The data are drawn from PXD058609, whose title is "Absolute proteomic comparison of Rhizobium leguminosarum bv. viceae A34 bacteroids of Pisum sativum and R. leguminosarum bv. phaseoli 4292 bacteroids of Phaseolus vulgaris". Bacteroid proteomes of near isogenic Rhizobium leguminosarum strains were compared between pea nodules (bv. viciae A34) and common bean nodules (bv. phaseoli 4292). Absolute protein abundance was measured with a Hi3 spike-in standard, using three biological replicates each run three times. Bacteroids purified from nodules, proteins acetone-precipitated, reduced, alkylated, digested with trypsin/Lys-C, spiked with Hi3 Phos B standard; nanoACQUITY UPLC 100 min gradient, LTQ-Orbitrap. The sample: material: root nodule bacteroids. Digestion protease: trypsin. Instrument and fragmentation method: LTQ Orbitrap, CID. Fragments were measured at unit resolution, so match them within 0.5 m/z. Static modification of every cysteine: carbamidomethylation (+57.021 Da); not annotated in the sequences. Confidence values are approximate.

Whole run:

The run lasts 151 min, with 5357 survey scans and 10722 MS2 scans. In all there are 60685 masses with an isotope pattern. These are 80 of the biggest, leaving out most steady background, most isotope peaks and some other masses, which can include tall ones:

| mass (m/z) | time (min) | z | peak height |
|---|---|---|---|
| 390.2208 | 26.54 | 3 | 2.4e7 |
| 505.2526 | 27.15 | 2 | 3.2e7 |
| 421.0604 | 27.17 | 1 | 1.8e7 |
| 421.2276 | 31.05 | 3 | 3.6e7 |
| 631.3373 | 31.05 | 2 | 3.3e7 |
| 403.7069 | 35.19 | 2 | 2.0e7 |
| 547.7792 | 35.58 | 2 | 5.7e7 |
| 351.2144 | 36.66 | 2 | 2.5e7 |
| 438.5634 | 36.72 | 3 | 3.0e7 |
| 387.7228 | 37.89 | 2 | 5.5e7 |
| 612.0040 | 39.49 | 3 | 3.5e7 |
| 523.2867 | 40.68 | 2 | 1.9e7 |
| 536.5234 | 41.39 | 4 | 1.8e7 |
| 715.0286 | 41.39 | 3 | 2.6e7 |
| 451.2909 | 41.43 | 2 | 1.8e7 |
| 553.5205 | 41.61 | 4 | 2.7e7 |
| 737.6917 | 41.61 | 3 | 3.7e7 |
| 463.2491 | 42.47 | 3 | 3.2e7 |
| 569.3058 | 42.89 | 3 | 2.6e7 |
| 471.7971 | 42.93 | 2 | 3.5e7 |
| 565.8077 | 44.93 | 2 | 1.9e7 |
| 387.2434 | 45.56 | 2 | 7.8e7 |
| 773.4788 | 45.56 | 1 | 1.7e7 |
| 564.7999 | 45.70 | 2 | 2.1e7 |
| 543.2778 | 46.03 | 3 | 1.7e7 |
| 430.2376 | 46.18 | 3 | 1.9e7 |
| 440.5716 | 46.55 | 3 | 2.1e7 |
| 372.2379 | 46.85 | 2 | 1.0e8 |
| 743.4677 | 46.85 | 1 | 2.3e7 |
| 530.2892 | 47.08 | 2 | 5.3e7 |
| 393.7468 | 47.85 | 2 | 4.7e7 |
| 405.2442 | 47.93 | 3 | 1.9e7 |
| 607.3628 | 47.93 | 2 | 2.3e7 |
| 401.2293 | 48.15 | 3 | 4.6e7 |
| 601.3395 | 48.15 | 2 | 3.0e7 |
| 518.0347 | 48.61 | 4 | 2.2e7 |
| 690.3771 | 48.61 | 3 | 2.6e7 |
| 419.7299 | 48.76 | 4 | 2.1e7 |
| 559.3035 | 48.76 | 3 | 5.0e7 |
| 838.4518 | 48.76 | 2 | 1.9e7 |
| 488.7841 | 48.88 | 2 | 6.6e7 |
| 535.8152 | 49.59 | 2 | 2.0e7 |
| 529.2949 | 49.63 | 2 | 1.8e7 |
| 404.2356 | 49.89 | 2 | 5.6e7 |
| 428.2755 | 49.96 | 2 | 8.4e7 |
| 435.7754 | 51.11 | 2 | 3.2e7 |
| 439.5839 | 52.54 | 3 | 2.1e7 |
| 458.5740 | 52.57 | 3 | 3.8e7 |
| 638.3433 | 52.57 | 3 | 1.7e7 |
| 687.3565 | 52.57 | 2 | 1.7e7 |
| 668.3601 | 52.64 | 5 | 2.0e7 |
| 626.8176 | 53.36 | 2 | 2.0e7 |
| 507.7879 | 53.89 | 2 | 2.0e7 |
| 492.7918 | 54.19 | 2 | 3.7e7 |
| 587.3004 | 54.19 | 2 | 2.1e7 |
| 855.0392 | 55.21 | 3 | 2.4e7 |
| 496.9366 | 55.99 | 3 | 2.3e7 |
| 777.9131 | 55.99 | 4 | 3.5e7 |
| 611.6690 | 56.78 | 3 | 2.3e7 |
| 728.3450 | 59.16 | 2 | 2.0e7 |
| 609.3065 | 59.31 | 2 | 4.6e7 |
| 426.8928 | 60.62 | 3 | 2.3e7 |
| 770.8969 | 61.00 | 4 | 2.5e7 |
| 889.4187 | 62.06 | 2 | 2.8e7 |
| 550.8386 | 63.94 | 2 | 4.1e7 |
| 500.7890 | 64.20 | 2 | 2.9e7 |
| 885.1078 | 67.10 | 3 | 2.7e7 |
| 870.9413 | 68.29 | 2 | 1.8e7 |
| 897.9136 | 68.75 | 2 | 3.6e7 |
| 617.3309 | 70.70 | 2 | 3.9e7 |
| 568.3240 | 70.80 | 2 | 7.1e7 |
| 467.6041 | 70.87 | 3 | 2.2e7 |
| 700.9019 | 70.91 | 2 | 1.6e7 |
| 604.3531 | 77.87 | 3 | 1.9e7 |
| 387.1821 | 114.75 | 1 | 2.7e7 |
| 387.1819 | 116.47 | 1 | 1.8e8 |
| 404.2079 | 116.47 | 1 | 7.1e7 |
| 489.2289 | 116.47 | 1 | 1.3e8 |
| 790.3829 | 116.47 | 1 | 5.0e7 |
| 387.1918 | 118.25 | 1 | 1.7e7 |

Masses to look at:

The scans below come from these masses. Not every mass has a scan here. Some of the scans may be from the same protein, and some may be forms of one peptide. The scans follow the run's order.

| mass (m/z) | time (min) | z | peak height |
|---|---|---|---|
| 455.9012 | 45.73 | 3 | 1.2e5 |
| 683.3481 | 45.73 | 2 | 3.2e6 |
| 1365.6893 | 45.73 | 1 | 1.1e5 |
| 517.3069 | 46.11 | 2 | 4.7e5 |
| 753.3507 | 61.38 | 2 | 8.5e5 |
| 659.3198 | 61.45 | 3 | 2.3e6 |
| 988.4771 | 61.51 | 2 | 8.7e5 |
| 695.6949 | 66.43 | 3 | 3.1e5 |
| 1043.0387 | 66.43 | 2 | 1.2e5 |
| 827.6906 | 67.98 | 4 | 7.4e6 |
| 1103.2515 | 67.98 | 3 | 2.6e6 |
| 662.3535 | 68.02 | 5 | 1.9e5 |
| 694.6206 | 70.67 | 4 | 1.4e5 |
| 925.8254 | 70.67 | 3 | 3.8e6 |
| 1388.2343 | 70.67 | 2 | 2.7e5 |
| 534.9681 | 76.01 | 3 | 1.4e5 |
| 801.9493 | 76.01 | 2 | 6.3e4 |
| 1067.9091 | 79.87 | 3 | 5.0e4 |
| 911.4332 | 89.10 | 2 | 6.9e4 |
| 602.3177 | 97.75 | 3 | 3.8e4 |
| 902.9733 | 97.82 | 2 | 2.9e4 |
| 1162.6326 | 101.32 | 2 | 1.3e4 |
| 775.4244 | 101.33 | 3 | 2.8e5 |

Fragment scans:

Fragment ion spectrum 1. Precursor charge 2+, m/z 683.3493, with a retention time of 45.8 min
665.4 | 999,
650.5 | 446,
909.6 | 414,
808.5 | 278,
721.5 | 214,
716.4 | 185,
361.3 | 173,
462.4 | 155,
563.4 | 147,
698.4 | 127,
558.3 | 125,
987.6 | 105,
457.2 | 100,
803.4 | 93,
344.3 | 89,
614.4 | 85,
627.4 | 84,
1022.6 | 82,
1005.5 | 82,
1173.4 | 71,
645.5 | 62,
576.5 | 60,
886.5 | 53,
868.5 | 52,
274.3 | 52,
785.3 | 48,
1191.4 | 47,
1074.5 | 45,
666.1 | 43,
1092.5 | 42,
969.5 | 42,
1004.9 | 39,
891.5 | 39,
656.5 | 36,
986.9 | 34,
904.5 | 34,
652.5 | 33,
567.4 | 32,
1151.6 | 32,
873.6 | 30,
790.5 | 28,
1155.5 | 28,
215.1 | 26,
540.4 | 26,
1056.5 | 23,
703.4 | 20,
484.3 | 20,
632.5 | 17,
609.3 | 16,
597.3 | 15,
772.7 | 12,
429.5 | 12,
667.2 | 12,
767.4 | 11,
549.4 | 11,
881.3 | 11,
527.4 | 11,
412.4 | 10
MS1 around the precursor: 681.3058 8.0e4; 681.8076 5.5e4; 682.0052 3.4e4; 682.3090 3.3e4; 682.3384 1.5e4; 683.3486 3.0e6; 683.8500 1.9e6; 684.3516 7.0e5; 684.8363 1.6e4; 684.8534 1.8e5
ID: DVEITSASTTSVR 99%
Protein: Tyrosinase (GGE66_006743, A0A7W7E3W6)
Peak identities: b2 = 215.1 | y2 = 274.3 | b3 or y3-NH3 = 344.3 | y3 = 361.3 | b4 = 457.2 | y4 = 462.4 | b5-H2O = 540.4 | b5 = 558.3 | y5 = 563.4 | y11-H2O++ = 567.4 | y11++ = 576.5 | b6-H2O = 627.4 | b6 = 645.5 | y6 = 650.5 | b7-H2O = 698.4 | y7-H2O = 703.4 | b7 = 716.4 | y7 = 721.5 | b8-H2O = 785.3 | y8-H2O = 790.5 | b8 = 803.4 | y8 = 808.5 | b9-H2O = 886.5 | y9-H2O = 891.5 | b9 = 904.5 | y9 = 909.6 | b10-H2O = 987.6 | b10 = 1005.5 | y10 = 1022.6 | b11-H2O = 1074.5 | b11 = 1092.5 | y11 = 1151.6

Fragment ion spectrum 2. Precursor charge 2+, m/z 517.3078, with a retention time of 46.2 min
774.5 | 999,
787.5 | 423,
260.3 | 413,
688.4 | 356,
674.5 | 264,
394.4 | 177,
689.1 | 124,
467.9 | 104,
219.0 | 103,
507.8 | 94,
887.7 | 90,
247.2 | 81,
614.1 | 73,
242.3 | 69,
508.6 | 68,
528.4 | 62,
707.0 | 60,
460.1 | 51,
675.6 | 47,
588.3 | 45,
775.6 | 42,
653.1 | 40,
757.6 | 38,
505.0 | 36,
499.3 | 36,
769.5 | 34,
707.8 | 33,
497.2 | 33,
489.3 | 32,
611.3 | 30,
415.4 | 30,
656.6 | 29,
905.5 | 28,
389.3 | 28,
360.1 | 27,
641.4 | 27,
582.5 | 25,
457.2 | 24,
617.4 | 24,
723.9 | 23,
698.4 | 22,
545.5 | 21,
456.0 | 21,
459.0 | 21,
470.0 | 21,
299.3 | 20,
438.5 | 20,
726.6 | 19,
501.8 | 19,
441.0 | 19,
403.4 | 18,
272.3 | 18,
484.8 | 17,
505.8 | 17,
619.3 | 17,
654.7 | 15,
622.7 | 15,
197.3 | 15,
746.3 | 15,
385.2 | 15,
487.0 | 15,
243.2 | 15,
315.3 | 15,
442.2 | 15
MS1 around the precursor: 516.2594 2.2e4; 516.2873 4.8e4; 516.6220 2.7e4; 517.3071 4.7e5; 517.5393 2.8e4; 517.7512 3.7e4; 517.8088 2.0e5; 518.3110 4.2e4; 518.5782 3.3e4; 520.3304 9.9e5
ID: VFLGKNDLK 98%
Protein: Tyrosinase (GGE66_006743, A0A7W7E3W6)
Peak identities: y2-H2O = 242.3 | b2 = 247.2 | y2 = 260.3 | a4 = 389.3 | y7++ = 394.4 | y8++ = 467.9 | y4 = 489.3 | b5-NH3 = 528.4 | b5 = 545.5 | y5 = 617.4 | b6-H2O = 641.4 | y6 = 674.5 | y6 M+1 = 675.6 | b7-NH3 = 757.6 | y7-H2O = 769.5 | b7 = 774.5 | b7 M+1 = 775.6 | y7 = 787.5 | b8 = 887.7

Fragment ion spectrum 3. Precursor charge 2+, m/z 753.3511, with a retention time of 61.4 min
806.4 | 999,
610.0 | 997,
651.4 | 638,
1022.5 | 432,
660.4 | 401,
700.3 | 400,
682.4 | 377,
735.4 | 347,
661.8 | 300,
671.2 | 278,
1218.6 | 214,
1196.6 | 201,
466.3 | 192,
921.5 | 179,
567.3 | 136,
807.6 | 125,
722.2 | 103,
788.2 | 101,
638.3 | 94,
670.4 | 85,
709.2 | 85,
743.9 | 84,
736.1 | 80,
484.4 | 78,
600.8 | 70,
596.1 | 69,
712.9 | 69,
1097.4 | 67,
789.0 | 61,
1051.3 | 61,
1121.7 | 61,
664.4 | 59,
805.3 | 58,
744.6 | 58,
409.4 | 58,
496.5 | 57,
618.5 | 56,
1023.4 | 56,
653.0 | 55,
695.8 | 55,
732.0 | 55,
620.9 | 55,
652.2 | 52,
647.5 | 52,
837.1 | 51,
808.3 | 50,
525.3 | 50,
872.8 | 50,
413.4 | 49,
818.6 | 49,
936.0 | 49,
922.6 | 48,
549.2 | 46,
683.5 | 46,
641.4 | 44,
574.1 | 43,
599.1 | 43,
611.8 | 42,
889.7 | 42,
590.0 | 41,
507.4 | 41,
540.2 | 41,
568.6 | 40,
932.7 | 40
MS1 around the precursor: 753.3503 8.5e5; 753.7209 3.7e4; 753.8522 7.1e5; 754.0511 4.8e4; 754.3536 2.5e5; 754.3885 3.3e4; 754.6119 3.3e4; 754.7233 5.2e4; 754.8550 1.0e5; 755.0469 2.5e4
ID: ADTPVTDPHYVGSF 99%
Protein: Tyrosinase (GGE66_006743, A0A7W7E3W6)
Peak identities: b5-H2O = 466.3 | b5 = 484.4 | b6-H2O = 567.3 | y11++ = 610.0 | y12-H2O++ = 651.4 | y12++ = 660.4 | b13++ = 671.2 | b7 = 700.3 | y6 = 709.2 | y7 = 806.4 | y7 M+1 = 807.6 | y8 = 921.5 | y8 M+1 = 922.6 | y9 = 1022.5 | y9 M+1 = 1023.4 | y10 = 1121.7 | b11 = 1196.6 | y11 = 1218.6

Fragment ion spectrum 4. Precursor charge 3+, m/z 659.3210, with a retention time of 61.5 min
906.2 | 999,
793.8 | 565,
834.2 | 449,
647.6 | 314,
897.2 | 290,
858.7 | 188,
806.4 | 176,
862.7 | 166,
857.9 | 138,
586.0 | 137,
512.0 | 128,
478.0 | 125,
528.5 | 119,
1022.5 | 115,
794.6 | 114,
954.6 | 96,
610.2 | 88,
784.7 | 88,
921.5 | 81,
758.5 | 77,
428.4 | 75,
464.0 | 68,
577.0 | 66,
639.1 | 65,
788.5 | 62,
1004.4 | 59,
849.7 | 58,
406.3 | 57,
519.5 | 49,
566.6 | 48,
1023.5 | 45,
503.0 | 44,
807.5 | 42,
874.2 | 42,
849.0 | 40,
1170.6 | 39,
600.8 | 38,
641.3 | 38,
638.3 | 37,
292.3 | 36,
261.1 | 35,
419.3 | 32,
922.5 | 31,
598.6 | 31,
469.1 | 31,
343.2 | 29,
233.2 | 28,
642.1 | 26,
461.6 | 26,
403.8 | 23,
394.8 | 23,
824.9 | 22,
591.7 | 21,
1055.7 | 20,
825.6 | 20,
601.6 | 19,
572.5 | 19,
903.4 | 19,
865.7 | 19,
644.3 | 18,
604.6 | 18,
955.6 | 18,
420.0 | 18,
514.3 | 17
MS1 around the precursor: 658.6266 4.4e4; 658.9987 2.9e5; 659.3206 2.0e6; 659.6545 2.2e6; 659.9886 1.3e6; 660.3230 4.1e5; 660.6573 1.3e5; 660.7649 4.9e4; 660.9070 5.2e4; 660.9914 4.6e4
Compared with scan 3, the neutral mass is about 470.25 Da heavier. The peaks in common include that scan's y7, y8, y9 and y11++. Shifted by that mass, divided by the ion's charge: scan 3's b5 to 954.6 (b9 here), b7 to 1170.6 (b11 here), b13++ to 906.2 (b17++ here).
ID: NDLKADTPVTDPHYVGSF 99%
Protein: Tyrosinase (GGE66_006743, A0A7W7E3W6)
Peak identities: b3 = 343.2 | y7++ = 403.8 | b8++ = 428.4 | b9++ = 478.0 | y9++ = 512.0 | b10++ = 528.5 | b11++ = 586.0 | y11-H2O++ = 600.8 | y11++ = 610.2 | b7 = 758.5 | b14++ = 784.7 | y7-H2O = 788.5 | y7 = 806.4 | y7 M+1 = 807.5 | b15-H2O++ = 824.9 | b15++ = 834.2 | b16++ = 862.7 | y16++ = 874.2 | b17-H2O++ = 897.2 | b17++ = 906.2 | y8 = 921.5 | b9 = 954.6 | b9 M+1 = 955.6 | y9 = 1022.5 | y9 M+1 = 1023.5 | b10 = 1055.7 | b11 = 1170.6

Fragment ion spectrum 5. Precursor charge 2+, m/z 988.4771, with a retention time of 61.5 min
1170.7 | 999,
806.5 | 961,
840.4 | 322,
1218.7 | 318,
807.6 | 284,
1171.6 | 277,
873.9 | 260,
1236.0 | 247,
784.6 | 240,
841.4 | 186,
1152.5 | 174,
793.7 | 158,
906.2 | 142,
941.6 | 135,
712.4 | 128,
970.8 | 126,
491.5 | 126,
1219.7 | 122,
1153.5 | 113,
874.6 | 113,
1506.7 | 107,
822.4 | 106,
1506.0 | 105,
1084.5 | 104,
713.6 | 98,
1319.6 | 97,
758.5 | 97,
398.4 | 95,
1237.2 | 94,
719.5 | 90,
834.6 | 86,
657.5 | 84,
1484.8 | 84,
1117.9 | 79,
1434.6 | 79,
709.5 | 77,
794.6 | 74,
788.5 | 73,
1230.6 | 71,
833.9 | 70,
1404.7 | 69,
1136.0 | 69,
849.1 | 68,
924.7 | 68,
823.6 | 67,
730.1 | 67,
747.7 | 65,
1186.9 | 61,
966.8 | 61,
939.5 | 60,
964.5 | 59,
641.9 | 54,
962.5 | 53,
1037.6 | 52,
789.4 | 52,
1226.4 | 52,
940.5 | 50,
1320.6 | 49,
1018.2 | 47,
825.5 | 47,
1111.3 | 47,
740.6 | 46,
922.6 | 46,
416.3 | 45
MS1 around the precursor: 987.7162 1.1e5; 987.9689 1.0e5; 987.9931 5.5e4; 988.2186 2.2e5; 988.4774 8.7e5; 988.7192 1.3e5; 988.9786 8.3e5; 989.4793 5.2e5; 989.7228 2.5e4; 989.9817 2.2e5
Same neutral mass as scan 4, in a different charge state and at about the same time. The peaks in common include that scan's b7, b11, b14++, b17++, y7 and y16++.
ID: NDLKADTPVTDPHYVGSF 99%
Protein: Tyrosinase (GGE66_006743, A0A7W7E3W6)
Peak identities: b6 = 657.5 | y6 = 709.5 | b7-H2O = 740.6 | b7 = 758.5 | b14++ = 784.6 | y7-H2O = 788.5 | y7 = 806.5 | y7 M+1 = 807.6 | y16++ = 873.9 | b17++ = 906.2 | b10-H2O = 1037.6 | b11-H2O = 1152.5 | b11-H2O M+1 = 1153.5 | b11 = 1170.7 | b11 M+1 = 1171.6 | y11 = 1218.7 | y11 M+1 = 1219.7 | y12 = 1319.6 | y12 M+1 = 1320.6 | b13 = 1404.7 | y13 = 1434.6 | y14 = 1506.0

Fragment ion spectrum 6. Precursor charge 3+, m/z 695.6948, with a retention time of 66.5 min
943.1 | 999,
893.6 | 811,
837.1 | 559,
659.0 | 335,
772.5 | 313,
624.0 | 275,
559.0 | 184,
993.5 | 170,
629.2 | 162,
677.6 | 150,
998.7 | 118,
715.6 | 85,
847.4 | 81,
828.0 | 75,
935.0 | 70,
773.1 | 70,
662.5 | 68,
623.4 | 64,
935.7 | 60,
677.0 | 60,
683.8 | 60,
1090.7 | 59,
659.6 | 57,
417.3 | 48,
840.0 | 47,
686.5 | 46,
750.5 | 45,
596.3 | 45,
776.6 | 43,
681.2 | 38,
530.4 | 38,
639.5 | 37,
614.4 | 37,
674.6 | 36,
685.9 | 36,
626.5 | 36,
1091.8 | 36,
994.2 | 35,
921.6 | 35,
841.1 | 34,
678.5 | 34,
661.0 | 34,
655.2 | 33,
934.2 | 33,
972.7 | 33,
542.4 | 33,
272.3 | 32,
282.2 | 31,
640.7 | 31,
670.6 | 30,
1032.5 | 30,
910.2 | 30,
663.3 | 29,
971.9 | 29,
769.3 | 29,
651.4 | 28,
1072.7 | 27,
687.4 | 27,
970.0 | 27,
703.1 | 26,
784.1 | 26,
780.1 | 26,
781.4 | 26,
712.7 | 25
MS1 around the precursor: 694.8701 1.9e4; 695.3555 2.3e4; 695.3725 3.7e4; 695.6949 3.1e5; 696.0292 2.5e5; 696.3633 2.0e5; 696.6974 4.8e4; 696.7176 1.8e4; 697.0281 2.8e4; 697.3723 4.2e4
ID: VTVLENIAEGPDADRIMNK 99%
Protein: BMP family ABC transporter substrate-binding protein (ELH90_33870, A0A7M3DKJ0)
Peak identities: b3-H2O = 282.2 | y9++ = 530.4 | b5 = 542.4 | y10++ = 559.0 | y17+++ = 629.2 | y12++ = 659.0 | y13++ = 715.6 | b7 = 769.3 | y14++ = 772.5 | y15++ = 837.1 | y7 = 847.4 | y16++ = 893.6 | y17++ = 943.1 | b18++ = 970.0 | y18++ = 993.5

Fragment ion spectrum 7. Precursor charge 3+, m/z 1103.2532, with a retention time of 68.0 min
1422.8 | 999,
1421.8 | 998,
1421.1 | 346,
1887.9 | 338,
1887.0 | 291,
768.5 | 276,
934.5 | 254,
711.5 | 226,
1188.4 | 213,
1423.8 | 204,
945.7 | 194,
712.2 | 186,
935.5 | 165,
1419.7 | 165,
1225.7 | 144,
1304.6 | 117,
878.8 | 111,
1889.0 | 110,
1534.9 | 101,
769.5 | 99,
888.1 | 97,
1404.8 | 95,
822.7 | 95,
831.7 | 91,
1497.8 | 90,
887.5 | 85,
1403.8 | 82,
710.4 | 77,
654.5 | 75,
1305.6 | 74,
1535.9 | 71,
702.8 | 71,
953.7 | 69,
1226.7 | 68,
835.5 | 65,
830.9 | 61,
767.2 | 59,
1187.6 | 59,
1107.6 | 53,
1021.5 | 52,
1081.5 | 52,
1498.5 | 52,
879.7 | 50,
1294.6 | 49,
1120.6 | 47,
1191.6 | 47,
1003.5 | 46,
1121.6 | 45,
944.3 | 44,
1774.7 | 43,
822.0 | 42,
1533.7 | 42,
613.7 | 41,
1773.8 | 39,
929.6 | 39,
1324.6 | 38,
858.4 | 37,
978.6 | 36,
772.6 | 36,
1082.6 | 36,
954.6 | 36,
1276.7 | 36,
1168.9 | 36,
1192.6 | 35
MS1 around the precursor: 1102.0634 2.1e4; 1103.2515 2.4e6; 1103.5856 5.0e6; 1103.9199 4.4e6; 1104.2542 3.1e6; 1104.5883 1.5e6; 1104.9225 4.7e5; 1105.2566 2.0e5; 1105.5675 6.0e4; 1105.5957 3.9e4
ID: VYGGRGQTDGEAIDLQLIPVGSGAGKPGAVEPAK 90%
Protein: Tyrosinase (GGE66_006743, A0A7W7E3W6)
Peak identities: b14++ = 710.4 | y16++ = 711.5 | b16++ = 830.9 | b17++ = 887.5 | b9 = 934.5 | b9 M+1 = 935.5 | y12 = 1081.5 | y12 M+1 = 1082.6 | b11 = 1120.6 | y25++ = 1187.6 | b12 = 1191.6 | b12 M+1 = 1192.6 | y14 = 1225.7 | y14 M+1 = 1226.7 | a13 = 1276.7 | b13 = 1304.6 | b13 M+1 = 1305.6 | y15 = 1324.6 | y16-H2O = 1403.8 | y16-NH3 = 1404.8 | b14 = 1419.7 | y16 = 1421.8 | y16 M+1 = 1422.8 | y17 = 1534.9 | y17 M+1 = 1535.9 | b17 = 1773.8 | b17 M+1 = 1774.7 | b18 = 1887.0 | b18 M+1 = 1887.9

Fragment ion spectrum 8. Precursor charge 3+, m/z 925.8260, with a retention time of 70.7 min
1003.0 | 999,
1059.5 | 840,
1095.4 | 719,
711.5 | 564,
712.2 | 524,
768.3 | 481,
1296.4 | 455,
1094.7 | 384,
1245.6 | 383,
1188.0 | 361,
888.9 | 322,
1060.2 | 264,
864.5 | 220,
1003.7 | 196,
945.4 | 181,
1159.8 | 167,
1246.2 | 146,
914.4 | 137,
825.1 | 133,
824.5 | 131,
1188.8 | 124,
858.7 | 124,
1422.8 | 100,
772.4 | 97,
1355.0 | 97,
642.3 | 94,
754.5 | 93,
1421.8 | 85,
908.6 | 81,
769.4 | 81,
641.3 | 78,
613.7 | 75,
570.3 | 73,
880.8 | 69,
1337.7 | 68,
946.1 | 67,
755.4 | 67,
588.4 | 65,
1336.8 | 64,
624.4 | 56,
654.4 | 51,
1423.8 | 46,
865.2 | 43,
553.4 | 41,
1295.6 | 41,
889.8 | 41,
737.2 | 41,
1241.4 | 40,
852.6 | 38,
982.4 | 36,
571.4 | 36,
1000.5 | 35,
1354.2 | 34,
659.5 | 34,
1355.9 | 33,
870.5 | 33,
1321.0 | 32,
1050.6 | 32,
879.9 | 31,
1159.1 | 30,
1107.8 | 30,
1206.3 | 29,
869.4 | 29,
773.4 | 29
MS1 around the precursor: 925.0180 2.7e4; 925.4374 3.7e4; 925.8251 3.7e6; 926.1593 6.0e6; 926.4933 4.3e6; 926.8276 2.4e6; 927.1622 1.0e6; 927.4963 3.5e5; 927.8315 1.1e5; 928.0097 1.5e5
Relative to scan 7, the neutral mass is about 532.28 Da lighter. Recurring here: scan 7's y16, y16++ and y25++. Shifted by that mass: scan 7's b11 to 588.4 (b6 here), b13 to 772.4 (b8 here).
ID: GQTDGEAIDLQLIPVGSGAGKPGAVEPAK 99%
Protein: Tyrosinase (GGE66_006743, A0A7W7E3W6)
Peak identities: b6-H2O = 570.3 | b6-H2O M+1 = 571.4 | b6 = 588.4 | b7-H2O = 641.3 | b7-NH3 = 642.3 | y16++ = 711.5 | b8-H2O = 754.5 | y17++ or y8 = 768.3 | b8 = 772.4 | b8 M+1 = 773.4 | y18++ = 824.5 | y27+++ = 864.5 | b9-H2O = 869.4 | y19++ = 888.9 | y20++ = 945.4 | b10-H2O = 982.4 | b10 = 1000.5 | y21++ = 1003.0 | y22++ = 1059.5 | y23++ = 1094.7 | y24++ = 1159.1 | y25++ = 1188.0 | y26++ = 1245.6 | b13-NH3 = 1337.7 | y16 = 1421.8

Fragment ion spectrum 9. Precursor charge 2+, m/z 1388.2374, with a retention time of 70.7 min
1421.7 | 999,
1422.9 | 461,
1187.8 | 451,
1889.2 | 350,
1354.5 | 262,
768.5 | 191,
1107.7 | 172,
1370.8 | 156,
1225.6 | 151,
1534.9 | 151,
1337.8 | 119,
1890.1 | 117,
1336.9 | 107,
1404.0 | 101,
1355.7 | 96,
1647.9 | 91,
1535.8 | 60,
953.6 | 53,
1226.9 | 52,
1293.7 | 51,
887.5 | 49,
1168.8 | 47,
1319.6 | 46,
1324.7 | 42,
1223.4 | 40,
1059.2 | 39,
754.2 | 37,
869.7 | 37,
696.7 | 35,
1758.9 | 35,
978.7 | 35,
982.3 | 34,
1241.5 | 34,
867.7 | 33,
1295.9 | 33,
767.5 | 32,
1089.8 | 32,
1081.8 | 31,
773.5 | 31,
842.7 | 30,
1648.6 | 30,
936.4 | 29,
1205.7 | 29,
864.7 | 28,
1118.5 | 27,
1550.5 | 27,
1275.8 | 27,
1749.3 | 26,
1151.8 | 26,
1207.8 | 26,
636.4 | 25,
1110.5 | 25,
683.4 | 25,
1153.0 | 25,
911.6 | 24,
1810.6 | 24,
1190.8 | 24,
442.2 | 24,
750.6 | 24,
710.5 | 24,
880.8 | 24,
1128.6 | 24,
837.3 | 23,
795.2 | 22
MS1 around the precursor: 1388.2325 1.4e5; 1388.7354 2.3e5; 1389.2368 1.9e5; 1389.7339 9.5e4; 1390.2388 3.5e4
The same neutral mass as scan 8, in a different charge state and at about the same time. Shared peaks include that scan's y16, y22++ and y25++.
ID: GQTDGEAIDLQLIPVGSGAGKPGAVEPAK 90%
Protein: Tyrosinase (GGE66_006743, A0A7W7E3W6)
Peak identities: b5-NH3 = 442.2 | y8 = 768.5 | b9 = 887.5 | y10 = 953.6 | b10-H2O = 982.3 | y22++ = 1059.2 | b11-H2O = 1110.5 | b11 = 1128.6 | y25++ = 1187.8 | y14-H2O = 1207.8 | b12-H2O = 1223.4 | y14 = 1225.6 | b12 = 1241.5 | y27++ = 1295.9 | y15 = 1324.7 | b13-H2O = 1336.9 | b13-NH3 = 1337.8 | b13 = 1354.5 | b13 M+1 = 1355.7 | y16 = 1421.7 | y16 M+1 = 1422.9 | y17 = 1534.9 | y17 M+1 = 1535.8 | y18 = 1647.9 | y20 = 1889.2 | y20 M+1 = 1890.1

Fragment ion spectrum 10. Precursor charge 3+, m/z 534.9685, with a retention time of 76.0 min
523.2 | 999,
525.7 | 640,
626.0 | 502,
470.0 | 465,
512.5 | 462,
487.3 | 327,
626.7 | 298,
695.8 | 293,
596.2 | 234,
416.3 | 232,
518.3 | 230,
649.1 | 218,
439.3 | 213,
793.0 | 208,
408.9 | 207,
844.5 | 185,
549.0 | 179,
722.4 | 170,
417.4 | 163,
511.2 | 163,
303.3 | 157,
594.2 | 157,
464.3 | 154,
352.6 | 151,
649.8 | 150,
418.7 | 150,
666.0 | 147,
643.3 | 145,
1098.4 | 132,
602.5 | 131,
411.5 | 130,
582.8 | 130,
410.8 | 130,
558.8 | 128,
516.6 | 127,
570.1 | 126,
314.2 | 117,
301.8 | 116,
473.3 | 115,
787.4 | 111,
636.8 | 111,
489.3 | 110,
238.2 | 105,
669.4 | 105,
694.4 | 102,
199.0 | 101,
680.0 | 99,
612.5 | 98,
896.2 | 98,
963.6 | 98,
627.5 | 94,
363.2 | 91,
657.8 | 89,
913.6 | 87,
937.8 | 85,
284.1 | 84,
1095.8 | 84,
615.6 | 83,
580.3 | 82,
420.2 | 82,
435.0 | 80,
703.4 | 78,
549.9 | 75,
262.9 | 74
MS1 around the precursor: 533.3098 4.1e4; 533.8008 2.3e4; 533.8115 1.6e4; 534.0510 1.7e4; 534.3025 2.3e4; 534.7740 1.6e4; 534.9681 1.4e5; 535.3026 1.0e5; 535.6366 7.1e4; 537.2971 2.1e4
ID: KPSFVLDLTDAIQR 99%
Protein: Tyrosinase (GGE66_006743, A0A7W7E3W6)
Peak identities: y5++ = 301.8 | y2 = 303.3 | y7++ = 408.9 | y3 = 416.3 | y4 = 487.3 | y9++ = 523.2 | b10++ = 558.8 | y5 = 602.5 | y6 = 703.4 | b7 = 787.4

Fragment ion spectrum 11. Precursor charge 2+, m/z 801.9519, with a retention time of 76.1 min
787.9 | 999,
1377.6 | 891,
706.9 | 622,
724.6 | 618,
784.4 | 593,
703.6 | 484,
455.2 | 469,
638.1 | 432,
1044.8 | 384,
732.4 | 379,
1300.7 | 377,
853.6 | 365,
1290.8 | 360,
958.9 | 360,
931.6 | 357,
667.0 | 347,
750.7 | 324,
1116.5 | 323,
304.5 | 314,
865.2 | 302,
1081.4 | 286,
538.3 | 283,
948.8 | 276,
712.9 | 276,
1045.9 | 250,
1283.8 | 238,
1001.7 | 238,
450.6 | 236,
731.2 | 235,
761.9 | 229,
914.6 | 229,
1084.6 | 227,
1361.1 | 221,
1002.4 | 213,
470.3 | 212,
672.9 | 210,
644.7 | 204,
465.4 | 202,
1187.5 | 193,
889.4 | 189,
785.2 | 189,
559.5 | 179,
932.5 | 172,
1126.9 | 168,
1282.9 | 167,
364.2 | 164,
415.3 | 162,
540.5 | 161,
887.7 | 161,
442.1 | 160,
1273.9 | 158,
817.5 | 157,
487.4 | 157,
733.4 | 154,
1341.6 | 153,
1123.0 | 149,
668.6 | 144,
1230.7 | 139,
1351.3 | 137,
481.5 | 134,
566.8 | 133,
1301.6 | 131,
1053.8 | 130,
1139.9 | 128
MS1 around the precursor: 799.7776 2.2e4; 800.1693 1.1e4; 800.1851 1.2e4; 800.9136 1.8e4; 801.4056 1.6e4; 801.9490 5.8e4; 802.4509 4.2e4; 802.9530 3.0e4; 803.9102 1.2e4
ID: KPSFVLDLTDAIQR 99%
Protein: Tyrosinase (GGE66_006743, A0A7W7E3W6)
Peak identities: y4-NH3 = 470.3 | y4 = 487.4 | b5 = 559.5 | y6 = 703.6 | y8-NH3 = 914.6 | y8 = 931.6 | y8 M+1 = 932.5 | b9 = 1001.7 | y9 = 1044.8 | y9 M+1 = 1045.9 | b10 = 1116.5 | b11 = 1187.5 | b12-H2O = 1282.9 | b12-NH3 = 1283.8 | y11 = 1290.8 | b12 = 1300.7 | b12 M+1 = 1301.6 | y12 = 1377.6

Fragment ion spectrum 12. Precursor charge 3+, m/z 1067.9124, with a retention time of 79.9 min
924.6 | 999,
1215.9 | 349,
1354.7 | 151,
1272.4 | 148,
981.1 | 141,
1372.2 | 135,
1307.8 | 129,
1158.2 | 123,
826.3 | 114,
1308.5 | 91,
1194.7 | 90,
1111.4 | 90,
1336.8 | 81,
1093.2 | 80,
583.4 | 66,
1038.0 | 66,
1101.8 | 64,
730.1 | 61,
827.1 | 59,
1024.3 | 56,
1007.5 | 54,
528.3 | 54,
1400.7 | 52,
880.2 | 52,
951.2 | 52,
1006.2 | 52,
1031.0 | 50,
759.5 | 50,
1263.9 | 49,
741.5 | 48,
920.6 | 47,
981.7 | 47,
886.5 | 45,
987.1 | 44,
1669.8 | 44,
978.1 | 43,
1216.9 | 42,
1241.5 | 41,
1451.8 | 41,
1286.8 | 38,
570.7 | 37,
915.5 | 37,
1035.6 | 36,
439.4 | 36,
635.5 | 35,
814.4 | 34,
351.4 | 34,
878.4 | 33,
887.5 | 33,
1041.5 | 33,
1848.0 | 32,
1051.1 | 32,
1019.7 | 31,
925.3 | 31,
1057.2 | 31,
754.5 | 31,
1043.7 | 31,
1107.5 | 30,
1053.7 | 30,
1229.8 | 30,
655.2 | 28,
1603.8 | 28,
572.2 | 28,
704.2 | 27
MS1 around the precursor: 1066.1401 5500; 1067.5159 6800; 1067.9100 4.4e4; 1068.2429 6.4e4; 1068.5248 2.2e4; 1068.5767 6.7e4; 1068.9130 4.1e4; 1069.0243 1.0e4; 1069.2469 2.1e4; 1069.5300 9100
Against scan 9, the neutral mass is about 426.26 Da heavier. Recurring here: scan 9's b12 and b13. Shifted by that mass, divided by the ion's charge: scan 9's y8 to 1194.7 (y12 here), y16 to 1848.0 (y20 here), y22++ to 1272.4 (y26++ here), y25++ to 1400.7 (y29++ here).
ID: GQTDGEAIDLQLIPVGSGAGKPGAVEPAKLEIA 90%
Protein: Tyrosinase (GGE66_006743, A0A7W7E3W6)
Peak identities: y7 = 741.5 | y18++ = 826.3 | y20++ = 924.6 | y21++ = 981.1 | y23++ = 1101.8 | b11-NH3 = 1111.4 | y12 = 1194.7 | y25++ = 1215.9 | b12 = 1241.5 | y26++ = 1272.4 | y27++ = 1307.8 | b13-H2O = 1336.8 | b13 = 1354.7 | y28++ = 1372.2 | y29++ = 1400.7 | b14 = 1451.8 | y20 = 1848.0

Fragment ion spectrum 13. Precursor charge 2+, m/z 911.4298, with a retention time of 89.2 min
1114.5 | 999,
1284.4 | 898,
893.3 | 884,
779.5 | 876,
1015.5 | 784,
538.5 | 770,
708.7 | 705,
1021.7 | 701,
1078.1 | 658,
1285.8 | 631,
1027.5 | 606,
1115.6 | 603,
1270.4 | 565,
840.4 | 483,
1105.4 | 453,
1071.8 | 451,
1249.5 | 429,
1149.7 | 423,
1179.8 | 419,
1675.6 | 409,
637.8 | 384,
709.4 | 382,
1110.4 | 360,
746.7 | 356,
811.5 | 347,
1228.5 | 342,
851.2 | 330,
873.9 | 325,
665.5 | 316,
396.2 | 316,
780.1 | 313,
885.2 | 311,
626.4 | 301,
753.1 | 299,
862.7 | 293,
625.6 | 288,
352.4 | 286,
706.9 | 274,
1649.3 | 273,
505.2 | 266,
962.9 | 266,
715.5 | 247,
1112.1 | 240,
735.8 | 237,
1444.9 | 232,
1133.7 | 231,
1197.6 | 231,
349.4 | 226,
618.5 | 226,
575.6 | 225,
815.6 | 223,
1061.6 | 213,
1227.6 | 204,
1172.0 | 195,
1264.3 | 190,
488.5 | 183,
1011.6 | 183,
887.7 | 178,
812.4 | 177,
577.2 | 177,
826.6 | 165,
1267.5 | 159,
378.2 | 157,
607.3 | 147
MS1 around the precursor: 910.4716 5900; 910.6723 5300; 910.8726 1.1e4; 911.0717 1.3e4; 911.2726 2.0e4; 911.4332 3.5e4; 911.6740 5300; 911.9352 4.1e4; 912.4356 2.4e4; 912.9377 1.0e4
ID: TYLGCISTDWSPFFK 99%
Protein: BMP family ABC transporter substrate-binding protein (ELH90_33870, A0A7M3DKJ0)
Peak identities: b3 = 378.2 | y4 = 538.5 | b5-H2O = 577.2 | y5-H2O = 607.3 | y5 = 625.6 | y13++ = 779.5 | y6 = 811.5 | y6 M+1 = 812.4 | b9 = 1011.6 | y8 = 1027.5 | y9 = 1114.5 | y9 M+1 = 1115.6 | b10 = 1197.6 | y10 = 1227.6 | b11 = 1284.4 | y12 = 1444.9 | b14 = 1675.6

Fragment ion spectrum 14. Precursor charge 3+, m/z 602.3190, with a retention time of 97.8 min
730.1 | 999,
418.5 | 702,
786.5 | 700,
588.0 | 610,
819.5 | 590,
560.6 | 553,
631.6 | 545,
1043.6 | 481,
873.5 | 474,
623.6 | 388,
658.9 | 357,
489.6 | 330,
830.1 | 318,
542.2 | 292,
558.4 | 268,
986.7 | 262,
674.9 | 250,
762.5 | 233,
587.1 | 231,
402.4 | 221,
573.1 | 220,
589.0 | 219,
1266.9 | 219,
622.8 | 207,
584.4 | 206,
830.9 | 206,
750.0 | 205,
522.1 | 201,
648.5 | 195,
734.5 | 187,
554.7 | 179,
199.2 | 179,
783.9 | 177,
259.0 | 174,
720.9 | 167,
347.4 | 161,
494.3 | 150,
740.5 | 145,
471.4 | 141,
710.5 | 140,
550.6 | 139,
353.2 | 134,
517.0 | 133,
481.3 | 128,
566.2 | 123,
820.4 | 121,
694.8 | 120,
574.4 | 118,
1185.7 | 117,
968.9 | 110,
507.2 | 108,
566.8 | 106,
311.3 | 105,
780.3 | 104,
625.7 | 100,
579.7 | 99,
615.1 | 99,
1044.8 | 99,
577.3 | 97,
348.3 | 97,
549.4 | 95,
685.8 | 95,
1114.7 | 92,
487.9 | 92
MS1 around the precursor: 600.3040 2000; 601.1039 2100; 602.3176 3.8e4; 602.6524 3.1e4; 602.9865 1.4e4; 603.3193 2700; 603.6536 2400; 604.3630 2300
ID: YFQGTYLLGMAAAALSK 99%
Protein: BMP family ABC transporter substrate-binding protein (ELH90_33870, A0A7M3DKJ0)
Peak identities: b2 = 311.3 | y3 = 347.4 | y4 = 418.5 | y5-H2O = 471.4 | y5 = 489.6 | y6 = 560.6 | b10++ = 588.0 | b11++ = 623.6 | y7 = 631.6 | b12++ = 658.9 | b13++ = 694.8 | b14++ = 730.1 | y8 = 762.5 | b15++ = 786.5 | y9 = 819.5 | y9 M+1 = 820.4 | b16++ = 830.1 | b7 = 873.5 | b8 = 986.7 | b9 = 1043.6 | b9 M+1 = 1044.8

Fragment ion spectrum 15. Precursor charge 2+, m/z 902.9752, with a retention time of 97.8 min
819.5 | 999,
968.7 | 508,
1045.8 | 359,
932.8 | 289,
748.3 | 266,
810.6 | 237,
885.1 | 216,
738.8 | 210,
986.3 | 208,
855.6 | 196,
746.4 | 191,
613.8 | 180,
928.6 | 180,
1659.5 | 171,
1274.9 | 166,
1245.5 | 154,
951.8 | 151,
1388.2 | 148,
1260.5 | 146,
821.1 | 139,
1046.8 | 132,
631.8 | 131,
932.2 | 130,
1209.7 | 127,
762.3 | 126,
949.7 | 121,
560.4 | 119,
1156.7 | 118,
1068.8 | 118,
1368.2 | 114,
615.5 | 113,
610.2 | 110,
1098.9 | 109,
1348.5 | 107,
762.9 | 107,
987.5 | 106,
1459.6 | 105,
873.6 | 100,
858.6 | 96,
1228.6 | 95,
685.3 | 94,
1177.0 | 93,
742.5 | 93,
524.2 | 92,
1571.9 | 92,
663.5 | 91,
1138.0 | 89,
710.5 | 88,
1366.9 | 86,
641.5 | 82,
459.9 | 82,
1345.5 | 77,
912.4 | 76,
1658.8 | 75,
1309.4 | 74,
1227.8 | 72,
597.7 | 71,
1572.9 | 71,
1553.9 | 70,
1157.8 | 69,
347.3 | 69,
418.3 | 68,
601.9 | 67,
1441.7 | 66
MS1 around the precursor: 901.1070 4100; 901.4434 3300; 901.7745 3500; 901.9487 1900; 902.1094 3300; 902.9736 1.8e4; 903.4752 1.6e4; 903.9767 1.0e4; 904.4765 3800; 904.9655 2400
Same neutral mass as scan 14, at another charge and at about the same time. Recurring here: that scan's b7, b8, y3, y4, y6, y8 and y9.
ID: YFQGTYLLGMAAAALSK 99%
Protein: BMP family ABC transporter substrate-binding protein (ELH90_33870, A0A7M3DKJ0)
Peak identities: y3 = 347.3 | y4 = 418.3 | y6 = 560.4 | b6-H2O = 742.5 | y8 = 762.3 | y9 = 819.5 | b7 = 873.6 | b8-H2O = 968.7 | b8 = 986.3 | b8 M+1 = 987.5 | y11 = 1045.8 | y11 M+1 = 1046.8 | b11-H2O = 1227.8 | b11-NH3 = 1228.6 | b11 = 1245.5 | y14 = 1366.9 | b14-NH3 = 1441.7 | b15-H2O = 1553.9 | b15 = 1571.9 | b15 M+1 = 1572.9 | b16 = 1658.8

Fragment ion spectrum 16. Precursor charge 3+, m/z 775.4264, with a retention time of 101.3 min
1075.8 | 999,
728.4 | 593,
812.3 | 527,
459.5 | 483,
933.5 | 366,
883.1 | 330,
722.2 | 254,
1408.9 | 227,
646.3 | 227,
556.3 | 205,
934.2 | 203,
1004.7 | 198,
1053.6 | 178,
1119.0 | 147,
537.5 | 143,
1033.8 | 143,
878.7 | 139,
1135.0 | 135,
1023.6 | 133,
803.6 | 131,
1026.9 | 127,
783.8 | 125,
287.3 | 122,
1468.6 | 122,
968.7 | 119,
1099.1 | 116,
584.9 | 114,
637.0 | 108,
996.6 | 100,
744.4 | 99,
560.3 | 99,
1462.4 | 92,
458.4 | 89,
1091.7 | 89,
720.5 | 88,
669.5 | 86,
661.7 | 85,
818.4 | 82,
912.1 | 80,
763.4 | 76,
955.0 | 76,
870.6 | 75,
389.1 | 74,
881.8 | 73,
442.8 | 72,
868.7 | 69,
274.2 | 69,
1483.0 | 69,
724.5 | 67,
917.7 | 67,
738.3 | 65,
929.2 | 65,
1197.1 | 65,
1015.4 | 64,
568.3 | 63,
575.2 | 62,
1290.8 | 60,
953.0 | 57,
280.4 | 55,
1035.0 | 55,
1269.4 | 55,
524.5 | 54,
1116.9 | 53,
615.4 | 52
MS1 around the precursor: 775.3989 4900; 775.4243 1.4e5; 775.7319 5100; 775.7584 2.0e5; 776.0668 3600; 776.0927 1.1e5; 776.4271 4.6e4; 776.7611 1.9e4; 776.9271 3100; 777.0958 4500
ID: AAPVTGADEIASLLVEQVTGQVR 90%
Protein: Malonyl CoA-acyl carrier protein transacylase (A4A59_17855, A0A154IKN3)
Peak identities: y2 = 274.2 | y4 = 459.5 | y5 = 560.3 | b7 = 568.3 | b9 = 812.3 | b18++ = 883.1 | b19++ = 933.5 | b20-H2O++ = 953.0 | b11 = 996.6 | b22++ = 1075.8 | y21++ = 1091.7 | b15 = 1408.9

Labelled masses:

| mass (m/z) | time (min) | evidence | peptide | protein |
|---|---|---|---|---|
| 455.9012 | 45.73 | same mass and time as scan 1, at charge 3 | DVEITSASTTSVR | Tyrosinase (A0A7W7E3W6) |
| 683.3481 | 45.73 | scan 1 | DVEITSASTTSVR | Tyrosinase (A0A7W7E3W6) |
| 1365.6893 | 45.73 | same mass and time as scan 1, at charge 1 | DVEITSASTTSVR | Tyrosinase (A0A7W7E3W6) |
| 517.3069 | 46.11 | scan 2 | VFLGKNDLK | Tyrosinase (A0A7W7E3W6) |
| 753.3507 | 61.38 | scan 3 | ADTPVTDPHYVGSF | Tyrosinase (A0A7W7E3W6) |
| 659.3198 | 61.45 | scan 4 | NDLKADTPVTDPHYVGSF | Tyrosinase (A0A7W7E3W6) |
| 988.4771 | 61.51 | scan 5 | NDLKADTPVTDPHYVGSF | Tyrosinase (A0A7W7E3W6) |
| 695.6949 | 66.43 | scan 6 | VTVLENIAEGPDADRIMNK | BMP family ABC transporter substrate-binding protein (A0A7M3DKJ0) |
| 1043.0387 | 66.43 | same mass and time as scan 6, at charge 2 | VTVLENIAEGPDADRIMNK | BMP family ABC transporter substrate-binding protein (A0A7M3DKJ0) |
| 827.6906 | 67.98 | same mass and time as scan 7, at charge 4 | VYGGRGQTDGEAIDLQLIPVGSGAGKPGAVEPAK | Tyrosinase (A0A7W7E3W6) |
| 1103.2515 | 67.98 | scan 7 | VYGGRGQTDGEAIDLQLIPVGSGAGKPGAVEPAK | Tyrosinase (A0A7W7E3W6) |
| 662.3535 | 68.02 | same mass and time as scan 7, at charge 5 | VYGGRGQTDGEAIDLQLIPVGSGAGKPGAVEPAK | Tyrosinase (A0A7W7E3W6) |
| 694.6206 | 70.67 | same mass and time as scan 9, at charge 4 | GQTDGEAIDLQLIPVGSGAGKPGAVEPAK | Tyrosinase (A0A7W7E3W6) |
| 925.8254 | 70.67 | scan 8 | GQTDGEAIDLQLIPVGSGAGKPGAVEPAK | Tyrosinase (A0A7W7E3W6) |
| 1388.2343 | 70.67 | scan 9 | GQTDGEAIDLQLIPVGSGAGKPGAVEPAK | Tyrosinase (A0A7W7E3W6) |
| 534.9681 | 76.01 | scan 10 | KPSFVLDLTDAIQR | Tyrosinase (A0A7W7E3W6) |
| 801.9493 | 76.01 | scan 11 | KPSFVLDLTDAIQR | Tyrosinase (A0A7W7E3W6) |
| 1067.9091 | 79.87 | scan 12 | GQTDGEAIDLQLIPVGSGAGKPGAVEPAKLEIA | Tyrosinase (A0A7W7E3W6) |
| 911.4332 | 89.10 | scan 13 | TYLGCISTDWSPFFK | BMP family ABC transporter substrate-binding protein (A0A7M3DKJ0) |
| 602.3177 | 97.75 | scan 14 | YFQGTYLLGMAAAALSK | BMP family ABC transporter substrate-binding protein (A0A7M3DKJ0) |
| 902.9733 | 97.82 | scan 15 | YFQGTYLLGMAAAALSK | BMP family ABC transporter substrate-binding protein (A0A7M3DKJ0) |
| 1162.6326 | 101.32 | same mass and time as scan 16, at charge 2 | AAPVTGADEIASLLVEQVTGQVR | Malonyl CoA-acyl carrier protein transacylase (A0A154IKN3) |
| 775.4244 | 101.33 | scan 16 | AAPVTGADEIASLLVEQVTGQVR | Malonyl CoA-acyl carrier protein transacylase (A0A154IKN3) |

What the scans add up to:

- Scans 1, 2, 3, 4, 5, 7, 8, 9, 10, 11 and 12: 8 peptides of Tyrosinase (GGE66_006743, A0A7W7E3W6). These scans cover residues 401-436 and 448-499 of its 503 residues.
- Scans 6, 13, 14 and 15: 3 peptides of BMP family ABC transporter substrate-binding protein (ELH90_33870, A0A7M3DKJ0). These scans cover residues 70-88, 139-155 and 254-268 of its 365 residues.